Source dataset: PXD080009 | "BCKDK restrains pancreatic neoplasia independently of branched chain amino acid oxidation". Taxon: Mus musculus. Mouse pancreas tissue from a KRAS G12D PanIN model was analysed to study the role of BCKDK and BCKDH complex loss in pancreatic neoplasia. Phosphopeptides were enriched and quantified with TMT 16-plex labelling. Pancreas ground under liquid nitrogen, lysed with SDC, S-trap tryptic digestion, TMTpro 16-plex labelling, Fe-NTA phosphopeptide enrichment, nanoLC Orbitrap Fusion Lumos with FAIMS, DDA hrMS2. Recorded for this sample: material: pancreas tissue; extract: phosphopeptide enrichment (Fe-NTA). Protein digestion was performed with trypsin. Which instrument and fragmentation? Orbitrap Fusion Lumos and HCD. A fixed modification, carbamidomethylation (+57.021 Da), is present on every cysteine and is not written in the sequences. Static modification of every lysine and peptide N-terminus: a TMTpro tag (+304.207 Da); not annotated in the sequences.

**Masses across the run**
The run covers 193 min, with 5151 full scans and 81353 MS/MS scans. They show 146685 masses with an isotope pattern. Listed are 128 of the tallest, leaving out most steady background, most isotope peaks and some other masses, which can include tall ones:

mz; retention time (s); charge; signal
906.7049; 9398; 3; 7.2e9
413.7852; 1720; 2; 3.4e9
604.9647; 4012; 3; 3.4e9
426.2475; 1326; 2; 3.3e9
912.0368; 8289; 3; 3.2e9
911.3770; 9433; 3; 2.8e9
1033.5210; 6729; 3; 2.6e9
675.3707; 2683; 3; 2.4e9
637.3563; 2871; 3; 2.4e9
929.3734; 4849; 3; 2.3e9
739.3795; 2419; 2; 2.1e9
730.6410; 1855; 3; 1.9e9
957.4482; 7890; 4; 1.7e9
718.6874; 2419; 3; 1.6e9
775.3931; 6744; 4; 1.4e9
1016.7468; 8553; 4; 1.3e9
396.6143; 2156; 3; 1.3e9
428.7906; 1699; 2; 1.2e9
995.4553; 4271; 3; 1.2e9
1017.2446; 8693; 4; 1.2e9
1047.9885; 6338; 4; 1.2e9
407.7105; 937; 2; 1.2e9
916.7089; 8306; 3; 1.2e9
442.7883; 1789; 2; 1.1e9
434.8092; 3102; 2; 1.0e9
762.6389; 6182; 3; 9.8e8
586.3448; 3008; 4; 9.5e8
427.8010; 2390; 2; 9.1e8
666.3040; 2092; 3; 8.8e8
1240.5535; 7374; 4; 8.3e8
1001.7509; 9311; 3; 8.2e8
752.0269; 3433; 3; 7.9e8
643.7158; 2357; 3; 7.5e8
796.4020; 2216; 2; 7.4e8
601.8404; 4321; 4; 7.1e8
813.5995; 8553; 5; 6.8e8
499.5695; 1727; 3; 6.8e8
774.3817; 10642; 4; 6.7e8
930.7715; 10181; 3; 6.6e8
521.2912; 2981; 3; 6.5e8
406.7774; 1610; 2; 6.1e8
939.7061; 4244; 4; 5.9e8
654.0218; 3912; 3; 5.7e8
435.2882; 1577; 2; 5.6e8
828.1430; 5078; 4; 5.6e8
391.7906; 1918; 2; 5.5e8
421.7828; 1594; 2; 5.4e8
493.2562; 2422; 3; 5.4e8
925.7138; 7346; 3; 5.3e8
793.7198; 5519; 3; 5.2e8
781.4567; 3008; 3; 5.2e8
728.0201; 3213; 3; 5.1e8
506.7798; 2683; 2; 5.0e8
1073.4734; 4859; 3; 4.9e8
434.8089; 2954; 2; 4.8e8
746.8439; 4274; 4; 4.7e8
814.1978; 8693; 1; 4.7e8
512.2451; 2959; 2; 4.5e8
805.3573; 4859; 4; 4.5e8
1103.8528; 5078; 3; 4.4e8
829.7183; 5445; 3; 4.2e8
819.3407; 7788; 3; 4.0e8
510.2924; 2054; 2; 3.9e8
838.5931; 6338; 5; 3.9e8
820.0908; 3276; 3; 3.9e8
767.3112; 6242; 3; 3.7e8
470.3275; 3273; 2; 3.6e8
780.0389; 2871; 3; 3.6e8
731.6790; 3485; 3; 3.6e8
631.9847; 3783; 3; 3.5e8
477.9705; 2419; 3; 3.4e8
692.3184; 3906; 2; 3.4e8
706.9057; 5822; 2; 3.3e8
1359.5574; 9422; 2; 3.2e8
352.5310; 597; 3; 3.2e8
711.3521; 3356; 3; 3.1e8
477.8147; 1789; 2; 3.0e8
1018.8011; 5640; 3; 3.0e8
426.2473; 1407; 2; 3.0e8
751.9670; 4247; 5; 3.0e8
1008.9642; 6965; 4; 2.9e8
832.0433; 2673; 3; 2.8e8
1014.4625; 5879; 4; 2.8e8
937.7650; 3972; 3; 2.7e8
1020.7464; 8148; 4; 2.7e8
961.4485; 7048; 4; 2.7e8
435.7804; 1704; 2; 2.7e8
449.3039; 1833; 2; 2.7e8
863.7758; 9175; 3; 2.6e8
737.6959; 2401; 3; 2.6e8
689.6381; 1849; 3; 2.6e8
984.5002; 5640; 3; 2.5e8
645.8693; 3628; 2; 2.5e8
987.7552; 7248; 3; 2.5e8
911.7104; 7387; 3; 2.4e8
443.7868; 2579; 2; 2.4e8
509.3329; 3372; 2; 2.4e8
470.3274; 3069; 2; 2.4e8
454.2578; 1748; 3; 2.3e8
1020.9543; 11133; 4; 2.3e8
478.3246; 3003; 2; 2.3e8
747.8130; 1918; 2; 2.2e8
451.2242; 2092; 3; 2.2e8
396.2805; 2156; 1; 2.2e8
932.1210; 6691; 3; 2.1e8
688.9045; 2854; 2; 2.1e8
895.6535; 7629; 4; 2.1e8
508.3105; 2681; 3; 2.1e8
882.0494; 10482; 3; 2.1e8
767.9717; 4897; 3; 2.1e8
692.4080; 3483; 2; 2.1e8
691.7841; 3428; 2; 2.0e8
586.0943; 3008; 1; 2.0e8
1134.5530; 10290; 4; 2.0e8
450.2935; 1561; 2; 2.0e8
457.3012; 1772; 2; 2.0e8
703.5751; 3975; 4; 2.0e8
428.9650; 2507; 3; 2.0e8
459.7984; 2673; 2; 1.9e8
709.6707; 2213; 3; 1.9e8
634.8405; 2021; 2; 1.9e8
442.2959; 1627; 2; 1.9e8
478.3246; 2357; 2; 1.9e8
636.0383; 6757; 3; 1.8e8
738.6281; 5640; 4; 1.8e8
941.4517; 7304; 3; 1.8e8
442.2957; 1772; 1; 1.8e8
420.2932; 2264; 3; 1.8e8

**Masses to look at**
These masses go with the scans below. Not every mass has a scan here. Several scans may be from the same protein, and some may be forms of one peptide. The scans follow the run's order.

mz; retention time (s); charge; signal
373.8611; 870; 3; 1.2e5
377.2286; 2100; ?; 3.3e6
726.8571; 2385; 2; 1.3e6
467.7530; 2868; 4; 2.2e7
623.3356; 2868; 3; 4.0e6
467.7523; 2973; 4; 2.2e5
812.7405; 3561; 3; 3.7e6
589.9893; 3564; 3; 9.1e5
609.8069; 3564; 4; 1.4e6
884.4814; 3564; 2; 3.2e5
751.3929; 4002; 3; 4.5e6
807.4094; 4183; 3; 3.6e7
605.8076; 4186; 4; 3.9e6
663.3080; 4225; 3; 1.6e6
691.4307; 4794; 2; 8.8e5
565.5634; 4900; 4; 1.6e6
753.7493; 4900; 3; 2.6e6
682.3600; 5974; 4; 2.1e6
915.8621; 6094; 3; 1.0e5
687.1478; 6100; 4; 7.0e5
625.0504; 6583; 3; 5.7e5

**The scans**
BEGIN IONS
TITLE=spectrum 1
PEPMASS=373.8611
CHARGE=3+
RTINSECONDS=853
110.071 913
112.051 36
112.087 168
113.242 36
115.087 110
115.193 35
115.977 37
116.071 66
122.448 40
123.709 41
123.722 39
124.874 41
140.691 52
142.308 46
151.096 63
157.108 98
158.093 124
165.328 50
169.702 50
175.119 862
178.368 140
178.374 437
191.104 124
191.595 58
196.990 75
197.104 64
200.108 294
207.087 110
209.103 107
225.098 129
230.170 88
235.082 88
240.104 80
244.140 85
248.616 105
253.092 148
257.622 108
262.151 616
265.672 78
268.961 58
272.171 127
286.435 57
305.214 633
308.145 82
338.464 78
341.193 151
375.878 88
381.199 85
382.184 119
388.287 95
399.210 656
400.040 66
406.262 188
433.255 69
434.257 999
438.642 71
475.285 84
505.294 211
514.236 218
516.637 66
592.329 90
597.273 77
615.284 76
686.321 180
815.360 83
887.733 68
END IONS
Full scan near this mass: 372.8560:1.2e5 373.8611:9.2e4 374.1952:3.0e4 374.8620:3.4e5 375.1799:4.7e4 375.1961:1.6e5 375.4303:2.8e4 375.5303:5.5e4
Peptide matches:
  EATDHSR (0.99)
Source protein: Glutamate-rich protein 5 (Erich5, Q8K0S2)
Fragment assignments: y1 175.119, y2 262.151, y3 399.210, y3++ 200.108, y4 514.236, y4++ 257.622, y5 615.284, y5++ 308.145, y6 686.321, b1 434.257, b2 505.294, y1-H2O 157.108, y1-NH3 158.093, y2-H2O 244.140, y3-H2O 381.199, y3-NH3 382.184, y3-H2O++ 191.104, y3-NH3++ 191.595, y4-H2O++ 248.616, y5-H2O 597.273, a1 406.262, internal HS-CO 197.104, internal HS-H2O 207.087, internal HS 225.098, internal DH 253.092, imm H 110.071, imm R-NH3 112.087, cleaved tag 305.214

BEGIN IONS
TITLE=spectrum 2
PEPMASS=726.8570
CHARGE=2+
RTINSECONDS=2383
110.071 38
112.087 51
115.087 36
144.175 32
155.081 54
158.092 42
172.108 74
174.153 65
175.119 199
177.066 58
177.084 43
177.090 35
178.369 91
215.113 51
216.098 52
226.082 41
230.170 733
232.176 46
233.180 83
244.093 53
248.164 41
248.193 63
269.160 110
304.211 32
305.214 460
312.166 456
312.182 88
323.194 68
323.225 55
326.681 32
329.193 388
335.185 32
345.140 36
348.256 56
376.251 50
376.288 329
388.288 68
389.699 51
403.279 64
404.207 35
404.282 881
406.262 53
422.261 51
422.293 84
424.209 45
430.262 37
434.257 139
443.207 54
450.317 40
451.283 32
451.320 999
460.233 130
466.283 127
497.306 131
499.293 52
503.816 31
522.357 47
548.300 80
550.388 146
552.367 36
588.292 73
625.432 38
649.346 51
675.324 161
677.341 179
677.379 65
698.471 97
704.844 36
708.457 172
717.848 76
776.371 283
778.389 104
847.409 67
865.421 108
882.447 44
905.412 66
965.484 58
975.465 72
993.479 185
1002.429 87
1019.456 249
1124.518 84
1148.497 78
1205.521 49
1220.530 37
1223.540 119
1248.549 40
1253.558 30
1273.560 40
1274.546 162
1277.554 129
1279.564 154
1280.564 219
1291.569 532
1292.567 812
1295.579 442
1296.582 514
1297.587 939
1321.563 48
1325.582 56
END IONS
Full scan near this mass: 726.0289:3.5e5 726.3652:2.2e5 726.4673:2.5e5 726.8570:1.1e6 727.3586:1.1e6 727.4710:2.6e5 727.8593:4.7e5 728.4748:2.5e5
Peptide matches:
  ENETSQMPGR (0.99)
Source protein: Glutamate-rich protein 5 (Erich5, Q8K0S2)
Fragment assignments: y1 175.119, y3 329.193, y4 460.233, y5 588.292, y6 675.324, y7 776.371, y8 905.412, y9 1019.456, b1 434.257, b2 548.300, b3 677.341, b4 778.389, b5 865.421, b6 993.479, b7 1124.518, y1-NH3 158.092, y2-NH3 215.113, y3-NH3 312.166, y4-NH3 443.207, y9-NH3 1002.429, b5-H2O 847.409, b6-H2O 975.465, a1 406.262, a3 649.346, a6 965.484, precursor-H2O++ 717.848, internal NET 345.140, imm R-NH3 112.087, cleaved tag 305.214

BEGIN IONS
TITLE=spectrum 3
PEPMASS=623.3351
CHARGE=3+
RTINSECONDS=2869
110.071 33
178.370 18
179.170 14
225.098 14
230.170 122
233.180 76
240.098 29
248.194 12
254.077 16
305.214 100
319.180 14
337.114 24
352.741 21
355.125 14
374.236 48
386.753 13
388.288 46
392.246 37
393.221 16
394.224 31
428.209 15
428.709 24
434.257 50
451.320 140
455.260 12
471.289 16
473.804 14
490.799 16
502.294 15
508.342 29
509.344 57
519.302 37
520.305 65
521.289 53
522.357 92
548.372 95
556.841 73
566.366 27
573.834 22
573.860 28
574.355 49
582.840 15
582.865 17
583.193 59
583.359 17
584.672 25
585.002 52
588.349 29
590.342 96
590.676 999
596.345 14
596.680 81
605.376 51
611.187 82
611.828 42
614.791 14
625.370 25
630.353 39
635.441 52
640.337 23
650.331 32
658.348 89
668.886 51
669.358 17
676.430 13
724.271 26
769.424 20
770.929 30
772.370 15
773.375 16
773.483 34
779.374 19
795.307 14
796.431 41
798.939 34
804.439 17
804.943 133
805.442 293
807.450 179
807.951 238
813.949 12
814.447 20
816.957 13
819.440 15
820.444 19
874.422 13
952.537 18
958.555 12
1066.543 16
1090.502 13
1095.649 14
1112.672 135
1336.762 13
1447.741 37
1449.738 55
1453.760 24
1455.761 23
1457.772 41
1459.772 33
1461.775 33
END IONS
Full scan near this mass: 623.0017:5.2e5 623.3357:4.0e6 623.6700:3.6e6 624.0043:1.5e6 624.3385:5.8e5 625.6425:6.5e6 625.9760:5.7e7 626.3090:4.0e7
Peptide matches:
  ESHPS(ph)LERPK (0.99)
Source protein: Glutamate-rich protein 5 (Erich5, Q8K0S2)
Fragment assignments: y1 451.320, y2 548.372, y3++ 352.741, y5++ 473.804, b1 434.257, b2 521.289, b3 658.348, y7-H3PO4 1112.672, y7-H3PO4++ 556.841, y8-H3PO4++ 625.370, y9-H3PO4 1336.762, y9-H3PO4++ 668.886, b3-H2O 640.337, b7-H3PO4 1066.543, b8-H3PO4++ 611.828, a3 630.353, precursor-H3PO4+++ 590.676, imm H 110.071, cleaved tag 305.214

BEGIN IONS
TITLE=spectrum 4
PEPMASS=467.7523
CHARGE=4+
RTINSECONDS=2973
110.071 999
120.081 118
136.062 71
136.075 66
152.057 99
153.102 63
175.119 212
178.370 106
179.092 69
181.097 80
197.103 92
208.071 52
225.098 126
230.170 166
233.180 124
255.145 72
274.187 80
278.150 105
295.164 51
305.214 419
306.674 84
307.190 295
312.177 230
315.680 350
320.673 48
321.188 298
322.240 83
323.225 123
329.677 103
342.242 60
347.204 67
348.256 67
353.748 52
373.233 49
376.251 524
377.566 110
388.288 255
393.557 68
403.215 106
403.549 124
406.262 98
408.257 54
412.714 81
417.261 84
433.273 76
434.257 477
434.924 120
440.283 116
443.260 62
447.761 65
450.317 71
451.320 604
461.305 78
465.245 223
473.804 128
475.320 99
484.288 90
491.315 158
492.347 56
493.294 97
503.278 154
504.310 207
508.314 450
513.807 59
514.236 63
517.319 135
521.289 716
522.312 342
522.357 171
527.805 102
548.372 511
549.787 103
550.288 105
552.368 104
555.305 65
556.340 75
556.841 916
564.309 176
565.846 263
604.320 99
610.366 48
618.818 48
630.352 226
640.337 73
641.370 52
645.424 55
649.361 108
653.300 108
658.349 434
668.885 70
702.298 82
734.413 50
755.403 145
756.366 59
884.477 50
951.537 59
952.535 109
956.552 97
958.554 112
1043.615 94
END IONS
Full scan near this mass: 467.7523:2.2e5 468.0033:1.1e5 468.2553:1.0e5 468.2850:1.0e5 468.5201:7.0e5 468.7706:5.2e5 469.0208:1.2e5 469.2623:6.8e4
The same neutral mass as scan 3, at another charge, but 2 min later. Recurring here: that scan's b1, b2, b3, y1, y2 and y5++.
Peptide matches:
  ESHPS(ph)LERPK (0.99)
Source protein: Glutamate-rich protein 5 (Erich5, Q8K0S2)
Fragment assignments: y1 451.320, y2 548.372, y4++ 417.261, y5++ 473.804, b1 434.257, b2 521.289, b3 658.349, b3++ 329.677, b4 755.403, y4-H2O++ 408.257, y6-H3PO4++ 508.314, y7-H3PO4++ 556.841, y9-H3PO4++ 668.885, b2-H2O 503.278, b3-H2O 640.337, b3-H2O++ 320.673, b5-H3PO4++ 412.714, a1 406.262, a2 493.294, a3 630.352, precursor-H3PO4++++ 443.260, internal SH-CO 197.103, internal SH 225.098, imm H 110.071, cleaved tag 305.214

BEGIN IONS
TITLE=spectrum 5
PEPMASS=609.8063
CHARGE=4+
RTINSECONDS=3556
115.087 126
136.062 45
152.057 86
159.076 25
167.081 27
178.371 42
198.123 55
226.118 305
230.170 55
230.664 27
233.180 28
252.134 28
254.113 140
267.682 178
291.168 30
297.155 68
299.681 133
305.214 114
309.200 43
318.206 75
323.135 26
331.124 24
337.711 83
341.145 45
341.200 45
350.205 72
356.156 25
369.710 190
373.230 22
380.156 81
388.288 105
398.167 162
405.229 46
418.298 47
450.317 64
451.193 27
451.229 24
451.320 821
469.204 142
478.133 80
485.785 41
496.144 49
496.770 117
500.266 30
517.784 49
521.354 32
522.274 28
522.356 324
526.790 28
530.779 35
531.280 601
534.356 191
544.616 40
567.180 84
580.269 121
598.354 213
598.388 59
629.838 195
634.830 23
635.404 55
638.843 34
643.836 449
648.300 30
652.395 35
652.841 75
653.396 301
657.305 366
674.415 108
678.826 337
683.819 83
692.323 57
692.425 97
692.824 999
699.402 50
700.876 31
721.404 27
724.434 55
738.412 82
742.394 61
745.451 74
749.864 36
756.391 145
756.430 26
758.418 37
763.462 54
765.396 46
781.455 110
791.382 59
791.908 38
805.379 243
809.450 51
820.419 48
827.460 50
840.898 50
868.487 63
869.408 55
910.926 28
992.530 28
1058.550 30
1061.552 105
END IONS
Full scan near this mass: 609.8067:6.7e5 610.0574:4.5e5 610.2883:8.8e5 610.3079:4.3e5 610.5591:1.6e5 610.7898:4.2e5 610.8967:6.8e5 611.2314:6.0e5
Peptide matches:
  LSSERDS(ph)PGAPQAGTM(ox)K (0.99)
Source protein: Glutamate-rich protein 5 (Erich5, Q8K0S2)
Fragment assignments: y1 451.320, y2 598.354, y2++ 299.681, y3 699.402, y3++ 350.205, y4 756.430, y5 827.460, y7++ 526.790, b1 418.298, b4 721.404, b6 992.530, b6++ 496.770, b7++ 580.269, b9++ 657.305, b10++ 692.824, b12++ 805.379, b13++ 840.898, b14++ 869.408, y2-CH4SO 534.356, y2-CH4SO++ 267.682, y2-NH3++ 291.168, y3-CH4SO 635.404, y3-CH4SO++ 318.206, y3-H2O++ 341.200, y4-CH4SO 692.425, y4-H2O 738.412, y4-H2O++ 369.710, y5-CH4SO 763.462, y5-H2O 809.450, y5-H2O++ 405.229, y7-H2O++ 517.784, b7-H3PO4 1061.552, b7-H3PO4++ 531.280, b9-H2O++ 648.300, b10-H3PO4++ 643.836, b10-H2O++ 683.819, b12-H3PO4++ 756.391, b13-H3PO4++ 791.908, b14-H3PO4++ 820.419, b15-H2O++ 910.926, internal GT 159.076, internal PQ-CO 198.123, internal PQ 226.118, internal APQ 297.155, internal PGAPQ 451.229, cleaved tag 305.214

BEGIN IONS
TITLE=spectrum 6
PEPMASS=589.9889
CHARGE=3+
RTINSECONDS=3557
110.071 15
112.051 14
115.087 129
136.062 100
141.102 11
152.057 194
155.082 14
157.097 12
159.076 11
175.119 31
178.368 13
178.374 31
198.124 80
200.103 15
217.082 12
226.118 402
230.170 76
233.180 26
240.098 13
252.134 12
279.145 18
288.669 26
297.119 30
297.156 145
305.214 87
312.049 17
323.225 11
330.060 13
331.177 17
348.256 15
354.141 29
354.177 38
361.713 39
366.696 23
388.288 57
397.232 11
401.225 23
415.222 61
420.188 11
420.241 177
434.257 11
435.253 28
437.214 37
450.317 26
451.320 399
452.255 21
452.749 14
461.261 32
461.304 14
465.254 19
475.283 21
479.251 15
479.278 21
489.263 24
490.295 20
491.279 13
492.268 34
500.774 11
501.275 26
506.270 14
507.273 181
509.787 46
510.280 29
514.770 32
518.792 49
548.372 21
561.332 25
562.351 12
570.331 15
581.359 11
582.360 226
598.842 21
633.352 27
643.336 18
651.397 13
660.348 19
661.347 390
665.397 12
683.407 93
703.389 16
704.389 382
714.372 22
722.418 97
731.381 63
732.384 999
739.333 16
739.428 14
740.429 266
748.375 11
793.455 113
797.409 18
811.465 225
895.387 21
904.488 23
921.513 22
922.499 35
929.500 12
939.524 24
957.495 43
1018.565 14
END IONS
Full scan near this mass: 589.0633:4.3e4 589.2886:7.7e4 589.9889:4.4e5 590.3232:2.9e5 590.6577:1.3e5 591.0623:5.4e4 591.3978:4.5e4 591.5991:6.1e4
Peptide matches:
  DSPGAPQAGTMK (0.99)
Source protein: Glutamate-rich protein 5 (Erich5, Q8K0S2)
Fragment assignments: y1 451.320, y2 582.360, y3 683.407, y4 740.429, y5 811.465, y6 939.524, y7++ 518.792, b1 420.241, b2 507.273, b4 661.347, b5 732.384, b7 957.495, y3-H2O 665.397, y4-H2O 722.418, y4-H2O++ 361.713, y5-H2O 793.455, y5-H2O++ 397.232, y6-H2O 921.513, y6-NH3 922.499, y6-H2O++ 461.261, y7-H2O 1018.565, y7-H2O++ 509.787, y7-NH3++ 510.280, b2-H2O 489.263, b4-H2O 643.336, b5-H2O 714.372, a2 479.278, a4 633.352, a5 704.389, a7 929.500, internal PG 155.082, internal GT 159.076, internal PQ-CO 198.124, internal QA 200.103, internal PQ 226.118, internal APQ 297.156, internal GAPQ 354.177, cleaved tag 305.214

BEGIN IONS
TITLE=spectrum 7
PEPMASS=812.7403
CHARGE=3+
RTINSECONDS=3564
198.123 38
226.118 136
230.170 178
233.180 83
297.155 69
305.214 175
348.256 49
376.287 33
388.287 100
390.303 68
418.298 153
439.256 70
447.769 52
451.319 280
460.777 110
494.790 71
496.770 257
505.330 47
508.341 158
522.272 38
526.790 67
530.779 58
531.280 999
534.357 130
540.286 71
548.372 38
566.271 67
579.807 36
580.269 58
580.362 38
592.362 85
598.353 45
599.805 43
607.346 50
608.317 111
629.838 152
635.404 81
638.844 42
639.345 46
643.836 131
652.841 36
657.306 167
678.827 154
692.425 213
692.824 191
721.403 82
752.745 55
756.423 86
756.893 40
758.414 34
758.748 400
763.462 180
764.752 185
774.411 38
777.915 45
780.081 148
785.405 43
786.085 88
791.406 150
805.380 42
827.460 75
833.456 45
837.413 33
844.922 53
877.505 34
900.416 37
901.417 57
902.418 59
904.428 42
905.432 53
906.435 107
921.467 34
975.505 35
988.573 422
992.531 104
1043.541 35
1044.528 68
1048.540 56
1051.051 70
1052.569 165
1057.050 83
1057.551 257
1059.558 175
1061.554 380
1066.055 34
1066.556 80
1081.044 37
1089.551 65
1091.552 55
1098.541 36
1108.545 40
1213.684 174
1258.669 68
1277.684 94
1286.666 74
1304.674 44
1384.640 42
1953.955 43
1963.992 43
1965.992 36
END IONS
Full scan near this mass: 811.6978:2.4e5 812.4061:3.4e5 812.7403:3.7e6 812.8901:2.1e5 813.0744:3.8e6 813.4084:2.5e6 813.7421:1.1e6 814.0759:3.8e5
The same neutral mass as scan 5, at another charge and at about the same time. The peaks in common include that scan's b9++, b10++, b12++, y1, y2, y4, y5 and y7++.
Peptide matches:
  LSSERDS(ph)PGAPQAGTM(ox)K (0.99)
Source protein: Glutamate-rich protein 5 (Erich5, Q8K0S2)
Fragment assignments: y1 451.319, y2 598.353, y4 756.423, y5 827.460, y7 1052.569, y7++ 526.790, y10 1277.684, y10++ 639.345, b1 418.298, b2 505.330, b3 592.362, b4 721.403, b5 877.505, b5++ 439.256, b6 992.531, b6++ 496.770, b7++ 580.269, b9++ 657.306, b10 1384.640, b10++ 692.824, b12++ 805.380, y2-CH4SO 534.357, y3-CH4SO 635.404, y4-CH4SO 692.425, y5-CH4SO 763.462, y7-CH4SO 988.573, y7-CH4SO++ 494.790, y10-CH4SO 1213.684, y10-CH4SO++ 607.346, b6-NH3 975.505, b7-H3PO4 1061.554, b7-H3PO4++ 531.280, b8-H3PO4++ 579.807, b9-H3PO4++ 608.317, b10-H3PO4 1286.666, b10-H3PO4++ 643.836, a1 390.303, precursor-H3PO4+++ 780.081, precursor-CH4SO+++ 791.406, internal PQ-CO 198.123, internal PQ 226.118, internal APQ 297.155, cleaved tag 305.214

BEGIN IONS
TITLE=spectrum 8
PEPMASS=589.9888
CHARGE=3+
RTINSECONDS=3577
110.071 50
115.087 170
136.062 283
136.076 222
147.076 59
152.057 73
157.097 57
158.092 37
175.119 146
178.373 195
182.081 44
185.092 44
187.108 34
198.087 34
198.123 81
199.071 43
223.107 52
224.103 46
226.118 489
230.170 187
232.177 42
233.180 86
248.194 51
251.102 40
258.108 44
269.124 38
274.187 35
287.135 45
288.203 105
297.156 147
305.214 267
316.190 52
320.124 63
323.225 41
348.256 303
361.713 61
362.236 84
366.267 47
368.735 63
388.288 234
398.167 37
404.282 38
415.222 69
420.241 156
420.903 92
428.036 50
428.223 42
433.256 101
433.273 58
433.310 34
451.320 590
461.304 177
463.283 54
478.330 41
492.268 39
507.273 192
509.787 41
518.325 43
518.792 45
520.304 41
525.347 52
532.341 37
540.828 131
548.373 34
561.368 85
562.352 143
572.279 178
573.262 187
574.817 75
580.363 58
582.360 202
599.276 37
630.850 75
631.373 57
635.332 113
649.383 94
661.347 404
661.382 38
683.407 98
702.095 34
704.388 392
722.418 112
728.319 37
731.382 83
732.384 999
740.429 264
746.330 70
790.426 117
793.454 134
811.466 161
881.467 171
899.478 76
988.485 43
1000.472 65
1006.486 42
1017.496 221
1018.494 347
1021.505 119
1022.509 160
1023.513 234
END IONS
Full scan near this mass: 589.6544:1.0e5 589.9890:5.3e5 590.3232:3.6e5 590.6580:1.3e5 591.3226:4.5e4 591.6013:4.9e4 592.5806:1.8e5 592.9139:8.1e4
Same precursor as scan 6 and at about the same time. Recurring here: that scan's b4, b5, y1, y2, y3, y4, y5 and y7++.
Peptide matches:
  DSPGAPQAGTMK (0.99)
Source protein: Glutamate-rich protein 5 (Erich5, Q8K0S2)
Fragment assignments: y1 451.320, y2 582.360, y3 683.407, y4 740.429, y5 811.466, y7++ 518.792, b1 420.241, b2 507.273, b4 661.347, b5 732.384, y1-H2O 433.310, y4-H2O 722.418, y4-H2O++ 361.713, y5-H2O 793.454, y7-H2O++ 509.787, a5 704.388, internal PGA 226.118, internal APQ 297.156, cleaved tag 305.214

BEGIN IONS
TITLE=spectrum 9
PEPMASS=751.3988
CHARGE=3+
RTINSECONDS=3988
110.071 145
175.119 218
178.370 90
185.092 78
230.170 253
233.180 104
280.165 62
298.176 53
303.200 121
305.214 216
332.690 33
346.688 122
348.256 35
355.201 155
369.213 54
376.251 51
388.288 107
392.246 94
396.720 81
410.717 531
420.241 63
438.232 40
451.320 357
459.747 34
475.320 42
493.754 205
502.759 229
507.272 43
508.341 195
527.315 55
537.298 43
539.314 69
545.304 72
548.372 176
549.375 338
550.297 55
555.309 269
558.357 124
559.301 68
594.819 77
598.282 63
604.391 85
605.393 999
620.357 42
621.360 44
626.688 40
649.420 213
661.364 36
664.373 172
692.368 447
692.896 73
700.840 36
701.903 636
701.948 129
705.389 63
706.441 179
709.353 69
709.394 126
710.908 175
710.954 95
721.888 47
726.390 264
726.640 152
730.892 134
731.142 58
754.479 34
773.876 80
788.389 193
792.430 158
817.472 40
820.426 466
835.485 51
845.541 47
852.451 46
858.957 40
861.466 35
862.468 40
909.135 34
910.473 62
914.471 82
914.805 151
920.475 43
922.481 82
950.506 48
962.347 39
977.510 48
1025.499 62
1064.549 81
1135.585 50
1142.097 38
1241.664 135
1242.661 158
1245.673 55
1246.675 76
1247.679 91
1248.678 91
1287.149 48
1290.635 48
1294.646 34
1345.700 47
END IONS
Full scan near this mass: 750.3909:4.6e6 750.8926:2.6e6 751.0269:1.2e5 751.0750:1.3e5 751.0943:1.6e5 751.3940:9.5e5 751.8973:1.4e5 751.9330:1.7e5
Peptide matches:
  SYHQPSLANDETPGK (0.99)
Source protein: Glutamate-rich protein 5 (Erich5, Q8K0S2)
Fragment assignments: y1 451.320, y2 508.341, y3 605.393, y3++ 303.200, y4 706.441, y5 835.485, y6 950.506, y7 1064.549, y8 1135.585, y9 1248.678, b1 392.246, b2 555.309, b3 692.368, b3++ 346.688, b4 820.426, b4++ 410.717, b6++ 502.759, b7++ 559.301, b8++ 594.819, b10++ 709.353, b11++ 773.876, y5-H2O 817.472, b2-H2O 537.298, b6-H2O++ 493.754, b7-H2O++ 550.297, b10-NH3++ 700.840, a2 527.315, a3 664.373, a4 792.430, internal PS 185.092, internal PSL-H2O 280.165, internal PSL 298.176, internal PSLA 369.213, internal PSLAND 598.282, imm H 110.071, cleaved tag 305.214

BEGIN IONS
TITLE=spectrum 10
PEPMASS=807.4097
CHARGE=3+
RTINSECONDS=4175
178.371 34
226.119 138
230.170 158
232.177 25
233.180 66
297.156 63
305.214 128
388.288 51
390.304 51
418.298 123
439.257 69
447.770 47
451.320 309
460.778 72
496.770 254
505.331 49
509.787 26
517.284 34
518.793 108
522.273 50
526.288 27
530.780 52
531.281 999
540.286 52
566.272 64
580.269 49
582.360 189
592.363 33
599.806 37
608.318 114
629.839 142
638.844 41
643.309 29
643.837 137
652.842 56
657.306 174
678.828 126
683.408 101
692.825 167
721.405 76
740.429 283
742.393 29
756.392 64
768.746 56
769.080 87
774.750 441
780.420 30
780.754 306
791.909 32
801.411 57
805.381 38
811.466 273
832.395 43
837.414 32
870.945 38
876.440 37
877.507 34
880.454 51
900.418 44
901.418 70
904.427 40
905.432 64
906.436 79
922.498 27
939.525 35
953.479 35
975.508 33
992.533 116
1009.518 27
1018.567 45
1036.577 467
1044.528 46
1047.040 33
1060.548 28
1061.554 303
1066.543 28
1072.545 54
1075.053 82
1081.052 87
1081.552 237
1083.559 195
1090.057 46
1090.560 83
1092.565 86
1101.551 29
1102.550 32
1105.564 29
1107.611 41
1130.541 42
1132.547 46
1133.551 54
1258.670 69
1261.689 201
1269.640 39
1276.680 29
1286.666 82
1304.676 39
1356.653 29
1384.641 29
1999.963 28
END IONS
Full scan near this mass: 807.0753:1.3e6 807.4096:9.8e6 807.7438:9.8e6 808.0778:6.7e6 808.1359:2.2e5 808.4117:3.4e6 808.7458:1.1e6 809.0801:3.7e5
Relative to scan 5, the neutral mass is about 15.99 Da lighter. Recurring here: that scan's b4, b6, b6++, b7++, b9++, b10++, b12++ and y1. Moved by the same mass, divided by the ion's charge: that scan's y2 to 582.360, y3 to 683.408, y4 to 740.429, y5 to 811.466, y7++ to 518.793.
Peptide matches:
  LSSERDS(ph)PGAPQAGTMK (0.99)
Source protein: Glutamate-rich protein 5 (Erich5, Q8K0S2)
Fragment assignments: y1 451.320, y2 582.360, y3 683.408, y4 740.429, y5 811.466, y6 939.525, y7 1036.577, y7++ 518.793, y8 1107.611, y10 1261.689, b1 418.298, b2 505.331, b3 592.363, b4 721.405, b5 877.507, b5++ 439.257, b6 992.533, b6++ 496.770, b7++ 580.269, b9++ 657.306, b10 1384.641, b10++ 692.825, b12++ 805.381, y6-NH3 922.498, y7-H2O 1018.567, y7-H2O++ 509.787, b6-NH3 975.508, b7-H3PO4 1061.554, b7-H3PO4++ 531.281, b9-H3PO4++ 608.318, b10-H3PO4 1286.666, b10-H3PO4++ 643.837, b12-H3PO4++ 756.392, b13-H3PO4++ 791.909, b15-H3PO4++ 870.945, a1 390.304, a10 1356.653, precursor-H3PO4+++ 774.750, precursor-H2O+++ 801.411, internal PQ 226.119, internal APQ 297.156, cleaved tag 305.214

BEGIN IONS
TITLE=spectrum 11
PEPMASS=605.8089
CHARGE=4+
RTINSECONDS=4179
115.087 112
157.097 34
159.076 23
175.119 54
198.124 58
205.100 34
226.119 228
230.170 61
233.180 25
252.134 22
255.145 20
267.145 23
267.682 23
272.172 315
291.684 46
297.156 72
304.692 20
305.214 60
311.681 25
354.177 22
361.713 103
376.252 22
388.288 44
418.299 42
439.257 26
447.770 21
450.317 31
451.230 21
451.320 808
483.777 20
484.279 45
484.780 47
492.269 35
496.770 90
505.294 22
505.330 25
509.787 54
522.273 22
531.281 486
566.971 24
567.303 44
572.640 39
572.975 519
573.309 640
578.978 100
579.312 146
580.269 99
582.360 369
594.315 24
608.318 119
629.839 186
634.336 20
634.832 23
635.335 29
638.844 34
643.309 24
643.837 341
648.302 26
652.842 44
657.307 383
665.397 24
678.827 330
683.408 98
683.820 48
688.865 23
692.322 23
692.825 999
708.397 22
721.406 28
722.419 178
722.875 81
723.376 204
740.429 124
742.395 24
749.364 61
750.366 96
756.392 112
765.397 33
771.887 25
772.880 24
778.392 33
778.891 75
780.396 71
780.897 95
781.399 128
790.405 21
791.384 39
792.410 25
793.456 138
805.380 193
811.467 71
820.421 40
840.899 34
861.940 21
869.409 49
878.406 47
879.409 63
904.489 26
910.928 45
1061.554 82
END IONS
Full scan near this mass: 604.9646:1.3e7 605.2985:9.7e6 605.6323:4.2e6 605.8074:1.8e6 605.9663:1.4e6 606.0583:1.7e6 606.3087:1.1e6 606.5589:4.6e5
The same neutral mass as scan 10, at another charge and at about the same time. Shared peaks include that scan's b9++, b10++, b12++, y1, y2, y3, y4 and y5.
Peptide matches:
  LSSERDS(ph)PGAPQAGTMK (0.99)
Source protein: Glutamate-rich protein 5 (Erich5, Q8K0S2)
Fragment assignments: y1 451.320, y2 582.360, y2++ 291.684, y3 683.408, y4 740.429, y5 811.467, b1 418.299, b2 505.330, b4 721.406, b5++ 439.257, b6++ 496.770, b7++ 580.269, b9++ 657.307, b10++ 692.825, b12++ 805.380, b13++ 840.899, b14++ 869.409, y3-H2O 665.397, y4-H2O 722.419, y4-H2O++ 361.713, y5-H2O 793.456, y7-H2O++ 509.787, y12-H3PO4++ 723.376, b7-H3PO4 1061.554, b7-H3PO4++ 531.281, b9-H3PO4++ 608.318, b9-H2O++ 648.302, b10-H3PO4++ 643.837, b10-H2O++ 683.820, b12-H3PO4++ 756.392, b14-H3PO4++ 820.421, b15-H2O++ 910.928, internal GT 159.076, internal PQ-CO 198.124, internal PQ 226.119, internal APQ 297.156, internal GAPQ 354.177, internal PGAPQ 451.230, cleaved tag 305.214

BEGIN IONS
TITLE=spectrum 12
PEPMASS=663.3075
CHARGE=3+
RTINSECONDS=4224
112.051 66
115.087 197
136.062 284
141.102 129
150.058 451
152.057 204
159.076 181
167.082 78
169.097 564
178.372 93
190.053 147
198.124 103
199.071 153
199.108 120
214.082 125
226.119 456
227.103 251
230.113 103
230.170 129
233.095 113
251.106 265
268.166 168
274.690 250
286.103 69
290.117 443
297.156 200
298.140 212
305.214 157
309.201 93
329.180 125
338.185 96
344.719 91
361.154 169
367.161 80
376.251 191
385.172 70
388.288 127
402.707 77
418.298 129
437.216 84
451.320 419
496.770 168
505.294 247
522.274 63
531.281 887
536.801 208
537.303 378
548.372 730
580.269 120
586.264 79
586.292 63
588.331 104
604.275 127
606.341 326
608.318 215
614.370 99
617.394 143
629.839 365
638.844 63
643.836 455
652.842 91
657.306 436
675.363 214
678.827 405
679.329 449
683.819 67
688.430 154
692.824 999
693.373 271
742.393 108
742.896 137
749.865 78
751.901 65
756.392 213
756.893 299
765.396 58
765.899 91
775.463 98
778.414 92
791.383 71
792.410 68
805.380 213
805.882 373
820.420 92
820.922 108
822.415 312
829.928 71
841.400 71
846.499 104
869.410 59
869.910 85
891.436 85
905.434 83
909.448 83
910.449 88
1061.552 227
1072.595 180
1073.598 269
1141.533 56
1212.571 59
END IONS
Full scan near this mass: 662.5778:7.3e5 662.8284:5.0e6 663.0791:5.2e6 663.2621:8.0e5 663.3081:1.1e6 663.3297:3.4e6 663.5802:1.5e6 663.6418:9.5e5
Against scan 11, the neutral mass is about 432.31 Da lighter. The peaks in common include that scan's b1, b6++, b7++, b9++, b10++, b12++ and b14++. Moved by the same mass: scan 11's y2 to 150.058 (y1 here), y3 to 251.106 (y2 here).
Peptide matches:
  LSSERDS(ph)PGAPQAGTM (0.85)
  LS(ph)SERDSPGAPQAGTM (0.10)
Localization is not certain.
Source protein: Glutamate-rich protein 5 (Erich5, Q8K0S2)
Fragment assignments for the leading candidate: y1 150.058, y2 251.106, y6 604.275, b1 418.298, b6++ 496.770, b7++ 580.269, b9++ 657.306, b10++ 692.824, b12++ 805.380, b14++ 869.410, y2-H2O 233.095, y3-H2O 290.117, y4-H2O 361.154, y6-H2O 586.264, b7-H3PO4 1061.552, b7-H3PO4++ 531.281, b9-H3PO4++ 608.318, b10-H3PO4++ 643.836, b10-H2O++ 683.819, b12-H3PO4++ 756.392, b14-H3PO4++ 820.420, internal PGA 226.119, internal AGT 230.113, internal APQ 297.156, cleaved tag 305.214, b12-H3PO4++ iso1 756.893, b12++ iso1 805.882, b14-H3PO4++ iso1 820.922, b14++ iso1 869.910

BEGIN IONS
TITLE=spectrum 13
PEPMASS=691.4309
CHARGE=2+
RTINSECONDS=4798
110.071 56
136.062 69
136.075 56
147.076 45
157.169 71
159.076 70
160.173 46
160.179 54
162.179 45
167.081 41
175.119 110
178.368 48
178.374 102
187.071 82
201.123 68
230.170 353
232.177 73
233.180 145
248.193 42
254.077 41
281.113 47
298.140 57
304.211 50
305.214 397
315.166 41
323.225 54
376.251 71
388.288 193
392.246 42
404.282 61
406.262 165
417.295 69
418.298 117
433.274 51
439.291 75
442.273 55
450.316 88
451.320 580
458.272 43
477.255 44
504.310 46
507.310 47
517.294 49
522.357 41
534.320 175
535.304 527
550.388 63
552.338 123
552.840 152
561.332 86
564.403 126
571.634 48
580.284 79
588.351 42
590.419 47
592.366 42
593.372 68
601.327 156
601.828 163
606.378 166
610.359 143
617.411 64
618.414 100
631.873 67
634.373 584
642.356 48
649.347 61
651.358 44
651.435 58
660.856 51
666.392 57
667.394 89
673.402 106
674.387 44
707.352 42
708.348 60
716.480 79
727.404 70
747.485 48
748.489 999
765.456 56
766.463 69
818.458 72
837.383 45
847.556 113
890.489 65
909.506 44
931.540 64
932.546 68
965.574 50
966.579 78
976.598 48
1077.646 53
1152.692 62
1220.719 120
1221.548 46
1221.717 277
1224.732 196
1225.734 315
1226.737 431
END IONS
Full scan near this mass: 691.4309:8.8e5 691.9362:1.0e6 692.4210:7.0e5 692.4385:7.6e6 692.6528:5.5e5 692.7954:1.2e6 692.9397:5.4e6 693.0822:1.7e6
Peptide matches:
  TEVPSLK (0.99)
Source protein: Glutamate-rich protein 5 (Erich5, Q8K0S2)
Fragment assignments: y1 451.320, y2 564.403, y3 651.435, y4 748.489, y5 847.556, y6 976.598, b1 406.262, b2 535.304, b3 634.373, b5 818.458, b6 931.540, b2-H2O 517.294, a2 507.310, a3 606.378, cleaved tag 305.214, b6 iso1 932.546

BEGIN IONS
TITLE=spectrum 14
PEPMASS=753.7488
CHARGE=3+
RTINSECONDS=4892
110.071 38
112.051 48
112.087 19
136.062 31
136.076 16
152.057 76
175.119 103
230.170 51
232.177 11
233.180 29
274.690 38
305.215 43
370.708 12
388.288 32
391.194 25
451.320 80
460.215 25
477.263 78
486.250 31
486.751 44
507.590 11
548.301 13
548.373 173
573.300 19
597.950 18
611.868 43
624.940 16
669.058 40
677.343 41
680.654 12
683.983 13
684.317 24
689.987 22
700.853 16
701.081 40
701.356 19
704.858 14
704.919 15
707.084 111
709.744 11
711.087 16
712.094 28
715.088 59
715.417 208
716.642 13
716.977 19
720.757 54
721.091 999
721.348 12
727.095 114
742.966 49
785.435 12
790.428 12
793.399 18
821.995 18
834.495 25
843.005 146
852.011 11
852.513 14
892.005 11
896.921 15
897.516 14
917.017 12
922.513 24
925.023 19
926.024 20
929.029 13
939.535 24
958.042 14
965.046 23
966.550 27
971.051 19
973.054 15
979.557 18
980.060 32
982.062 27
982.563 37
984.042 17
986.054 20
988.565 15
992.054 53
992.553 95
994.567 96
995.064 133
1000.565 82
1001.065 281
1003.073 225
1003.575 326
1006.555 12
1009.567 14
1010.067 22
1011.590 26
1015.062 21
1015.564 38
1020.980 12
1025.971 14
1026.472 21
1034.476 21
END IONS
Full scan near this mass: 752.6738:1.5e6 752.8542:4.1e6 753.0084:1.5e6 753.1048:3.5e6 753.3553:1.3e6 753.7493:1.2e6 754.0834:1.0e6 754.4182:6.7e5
Peptide matches:
  GDAEIKPLRLS(ph)SER (0.90)
  GDAEIKPLRLSS(ph)ER (0.05)
Localization is not certain.
Source protein: Glutamate-rich protein 5 (Erich5, Q8K0S2)
Fragment assignments for the leading candidate: y1 175.119, y3 391.194, b2 477.263, b3 548.301, b4 677.343, b5 790.428, b6++ 611.868, y4-H3PO4 460.215, y5-H3PO4 573.300, y8-H3PO4 939.535, y10-H3PO4++ 742.966, b11-H2O++ 926.024, precursor-H3PO4+++ 721.091, imm R-NH3 112.087, cleaved tag 305.215

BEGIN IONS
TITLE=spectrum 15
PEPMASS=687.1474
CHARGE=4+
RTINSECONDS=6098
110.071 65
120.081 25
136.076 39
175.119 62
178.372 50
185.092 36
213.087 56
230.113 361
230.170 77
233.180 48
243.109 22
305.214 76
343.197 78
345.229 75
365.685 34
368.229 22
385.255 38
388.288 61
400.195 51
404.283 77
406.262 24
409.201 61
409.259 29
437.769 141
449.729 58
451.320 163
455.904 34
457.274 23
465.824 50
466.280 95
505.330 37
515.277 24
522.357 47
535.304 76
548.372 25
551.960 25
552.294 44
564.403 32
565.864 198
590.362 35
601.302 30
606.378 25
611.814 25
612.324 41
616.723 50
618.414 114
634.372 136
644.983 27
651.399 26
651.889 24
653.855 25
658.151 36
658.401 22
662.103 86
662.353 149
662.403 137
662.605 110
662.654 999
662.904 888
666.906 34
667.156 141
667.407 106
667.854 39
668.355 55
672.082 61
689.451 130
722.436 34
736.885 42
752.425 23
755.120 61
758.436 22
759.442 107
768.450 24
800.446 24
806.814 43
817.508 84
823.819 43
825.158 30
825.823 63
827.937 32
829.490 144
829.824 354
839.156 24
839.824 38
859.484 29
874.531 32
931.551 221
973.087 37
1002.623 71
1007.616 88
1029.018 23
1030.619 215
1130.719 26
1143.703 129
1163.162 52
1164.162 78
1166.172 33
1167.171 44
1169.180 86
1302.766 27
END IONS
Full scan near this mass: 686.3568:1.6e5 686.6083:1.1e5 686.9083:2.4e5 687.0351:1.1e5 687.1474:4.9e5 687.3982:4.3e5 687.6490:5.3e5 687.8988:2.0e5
Compared with scan 13, the neutral mass is about 1363.71 Da heavier. The peaks in common include scan 13's b1, b2 and b3.
Peptide matches:
  TEVPS(ph)LKGDAEIKPLR (0.99)
Source protein: Glutamate-rich protein 5 (Erich5, Q8K0S2)
Fragment assignments: y1 175.119, y3 385.255, y5++ 465.824, y7 1130.719, y7++ 565.864, y9 1302.766, y9++ 651.889, y11+++ 616.723, b1 406.262, b2 535.304, b3 634.372, y3-NH3 368.229, y13-H3PO4++ 1007.616, b5-H3PO4 800.446, b9-H3PO4++ 759.442, b11-H3PO4++ 859.484, a3 606.378, precursor-H3PO4++++ 662.654, cleaved tag 305.214, precursor-H3PO4++++ iso1 662.904

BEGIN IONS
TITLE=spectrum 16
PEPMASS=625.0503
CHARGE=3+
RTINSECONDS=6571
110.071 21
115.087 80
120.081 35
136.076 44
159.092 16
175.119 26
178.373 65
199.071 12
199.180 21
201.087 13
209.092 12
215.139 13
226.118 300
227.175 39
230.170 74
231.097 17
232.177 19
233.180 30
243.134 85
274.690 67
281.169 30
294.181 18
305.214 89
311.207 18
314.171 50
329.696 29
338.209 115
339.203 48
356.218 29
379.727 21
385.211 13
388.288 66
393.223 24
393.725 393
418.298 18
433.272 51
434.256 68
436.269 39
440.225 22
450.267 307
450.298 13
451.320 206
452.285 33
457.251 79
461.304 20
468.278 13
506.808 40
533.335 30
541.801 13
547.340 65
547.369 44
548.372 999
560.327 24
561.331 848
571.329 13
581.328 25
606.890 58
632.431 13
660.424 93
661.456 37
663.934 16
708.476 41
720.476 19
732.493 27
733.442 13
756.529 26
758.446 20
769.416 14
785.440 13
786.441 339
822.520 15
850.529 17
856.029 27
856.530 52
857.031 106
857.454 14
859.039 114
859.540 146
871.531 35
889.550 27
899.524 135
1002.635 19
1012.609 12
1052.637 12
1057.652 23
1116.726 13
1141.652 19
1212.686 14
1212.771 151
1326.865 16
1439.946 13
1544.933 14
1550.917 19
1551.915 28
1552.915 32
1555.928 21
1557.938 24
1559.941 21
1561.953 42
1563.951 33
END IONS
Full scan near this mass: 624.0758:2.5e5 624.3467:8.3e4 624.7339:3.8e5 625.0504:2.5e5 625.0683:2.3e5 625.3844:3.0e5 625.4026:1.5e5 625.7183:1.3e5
Peptide matches:
  GAQPQILEAIPK (0.99)
Source protein: Glutamate-rich protein 5 (Erich5, Q8K0S2)
Fragment assignments: y1 451.320, y2 548.372, y2++ 274.690, y3 661.456, y4 732.493, b2 433.272, b3 561.331, b5 786.441, b6 899.524, b7 1012.609, b8 1141.652, b9 1212.686, b5-NH3 769.416, a3 533.335, a5 758.446, a6 871.531, internal IL-CO 199.180, internal EA 201.087, internal LE-CO 215.139, internal QP 226.118, internal IL 227.175, internal LE 243.134, internal LEA 314.171, internal ILE-H2O 338.209, internal PQI 339.203, internal ILE 356.218, internal PQIL 452.285, internal PQILE 581.328, cleaved tag 305.214

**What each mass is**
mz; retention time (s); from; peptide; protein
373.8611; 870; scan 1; EATDHSR; Erich5
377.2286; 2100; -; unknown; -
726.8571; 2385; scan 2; ENETSQMPGR; Erich5
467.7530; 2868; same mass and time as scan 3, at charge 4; ESHPS(ph)LERPK; Erich5
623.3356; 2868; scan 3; ESHPS(ph)LERPK; Erich5
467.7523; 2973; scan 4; ESHPS(ph)LERPK; Erich5
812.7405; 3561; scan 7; LSSERDS(ph)PGAPQAGTM(ox)K; Erich5
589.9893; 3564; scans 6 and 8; DSPGAPQAGTMK; Erich5
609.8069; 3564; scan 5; LSSERDS(ph)PGAPQAGTM(ox)K; Erich5
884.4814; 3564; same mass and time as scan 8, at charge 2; DSPGAPQAGTMK; Erich5
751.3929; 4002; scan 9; SYHQPSLANDETPGK; Erich5
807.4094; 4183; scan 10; LSSERDS(ph)PGAPQAGTMK; Erich5
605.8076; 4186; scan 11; LSSERDS(ph)PGAPQAGTMK; Erich5
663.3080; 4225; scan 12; LSSERDS(ph)PGAPQAGTM (site uncertain); Erich5
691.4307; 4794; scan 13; TEVPSLK; Erich5
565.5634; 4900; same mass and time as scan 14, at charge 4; GDAEIKPLRLS(ph)SER (site uncertain); Erich5
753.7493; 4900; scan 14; GDAEIKPLRLS(ph)SER (site uncertain); Erich5
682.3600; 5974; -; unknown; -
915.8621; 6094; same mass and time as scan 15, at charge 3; TEVPS(ph)LKGDAEIKPLR; Erich5
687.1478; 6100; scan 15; TEVPS(ph)LKGDAEIKPLR; Erich5
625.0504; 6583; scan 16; GAQPQILEAIPK; Erich5

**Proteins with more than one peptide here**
- Scans 1, 2, 3, 4, 5, 6, 7, 8, 9, 10, 11, 12, 13, 14, 15 and 16: 11 peptides of Glutamate-rich protein 5 (Erich5, Q8K0S2). These scans cover residues 58-67, 79-100, 139-171, 197-208 and 248-257 of its 362 residues.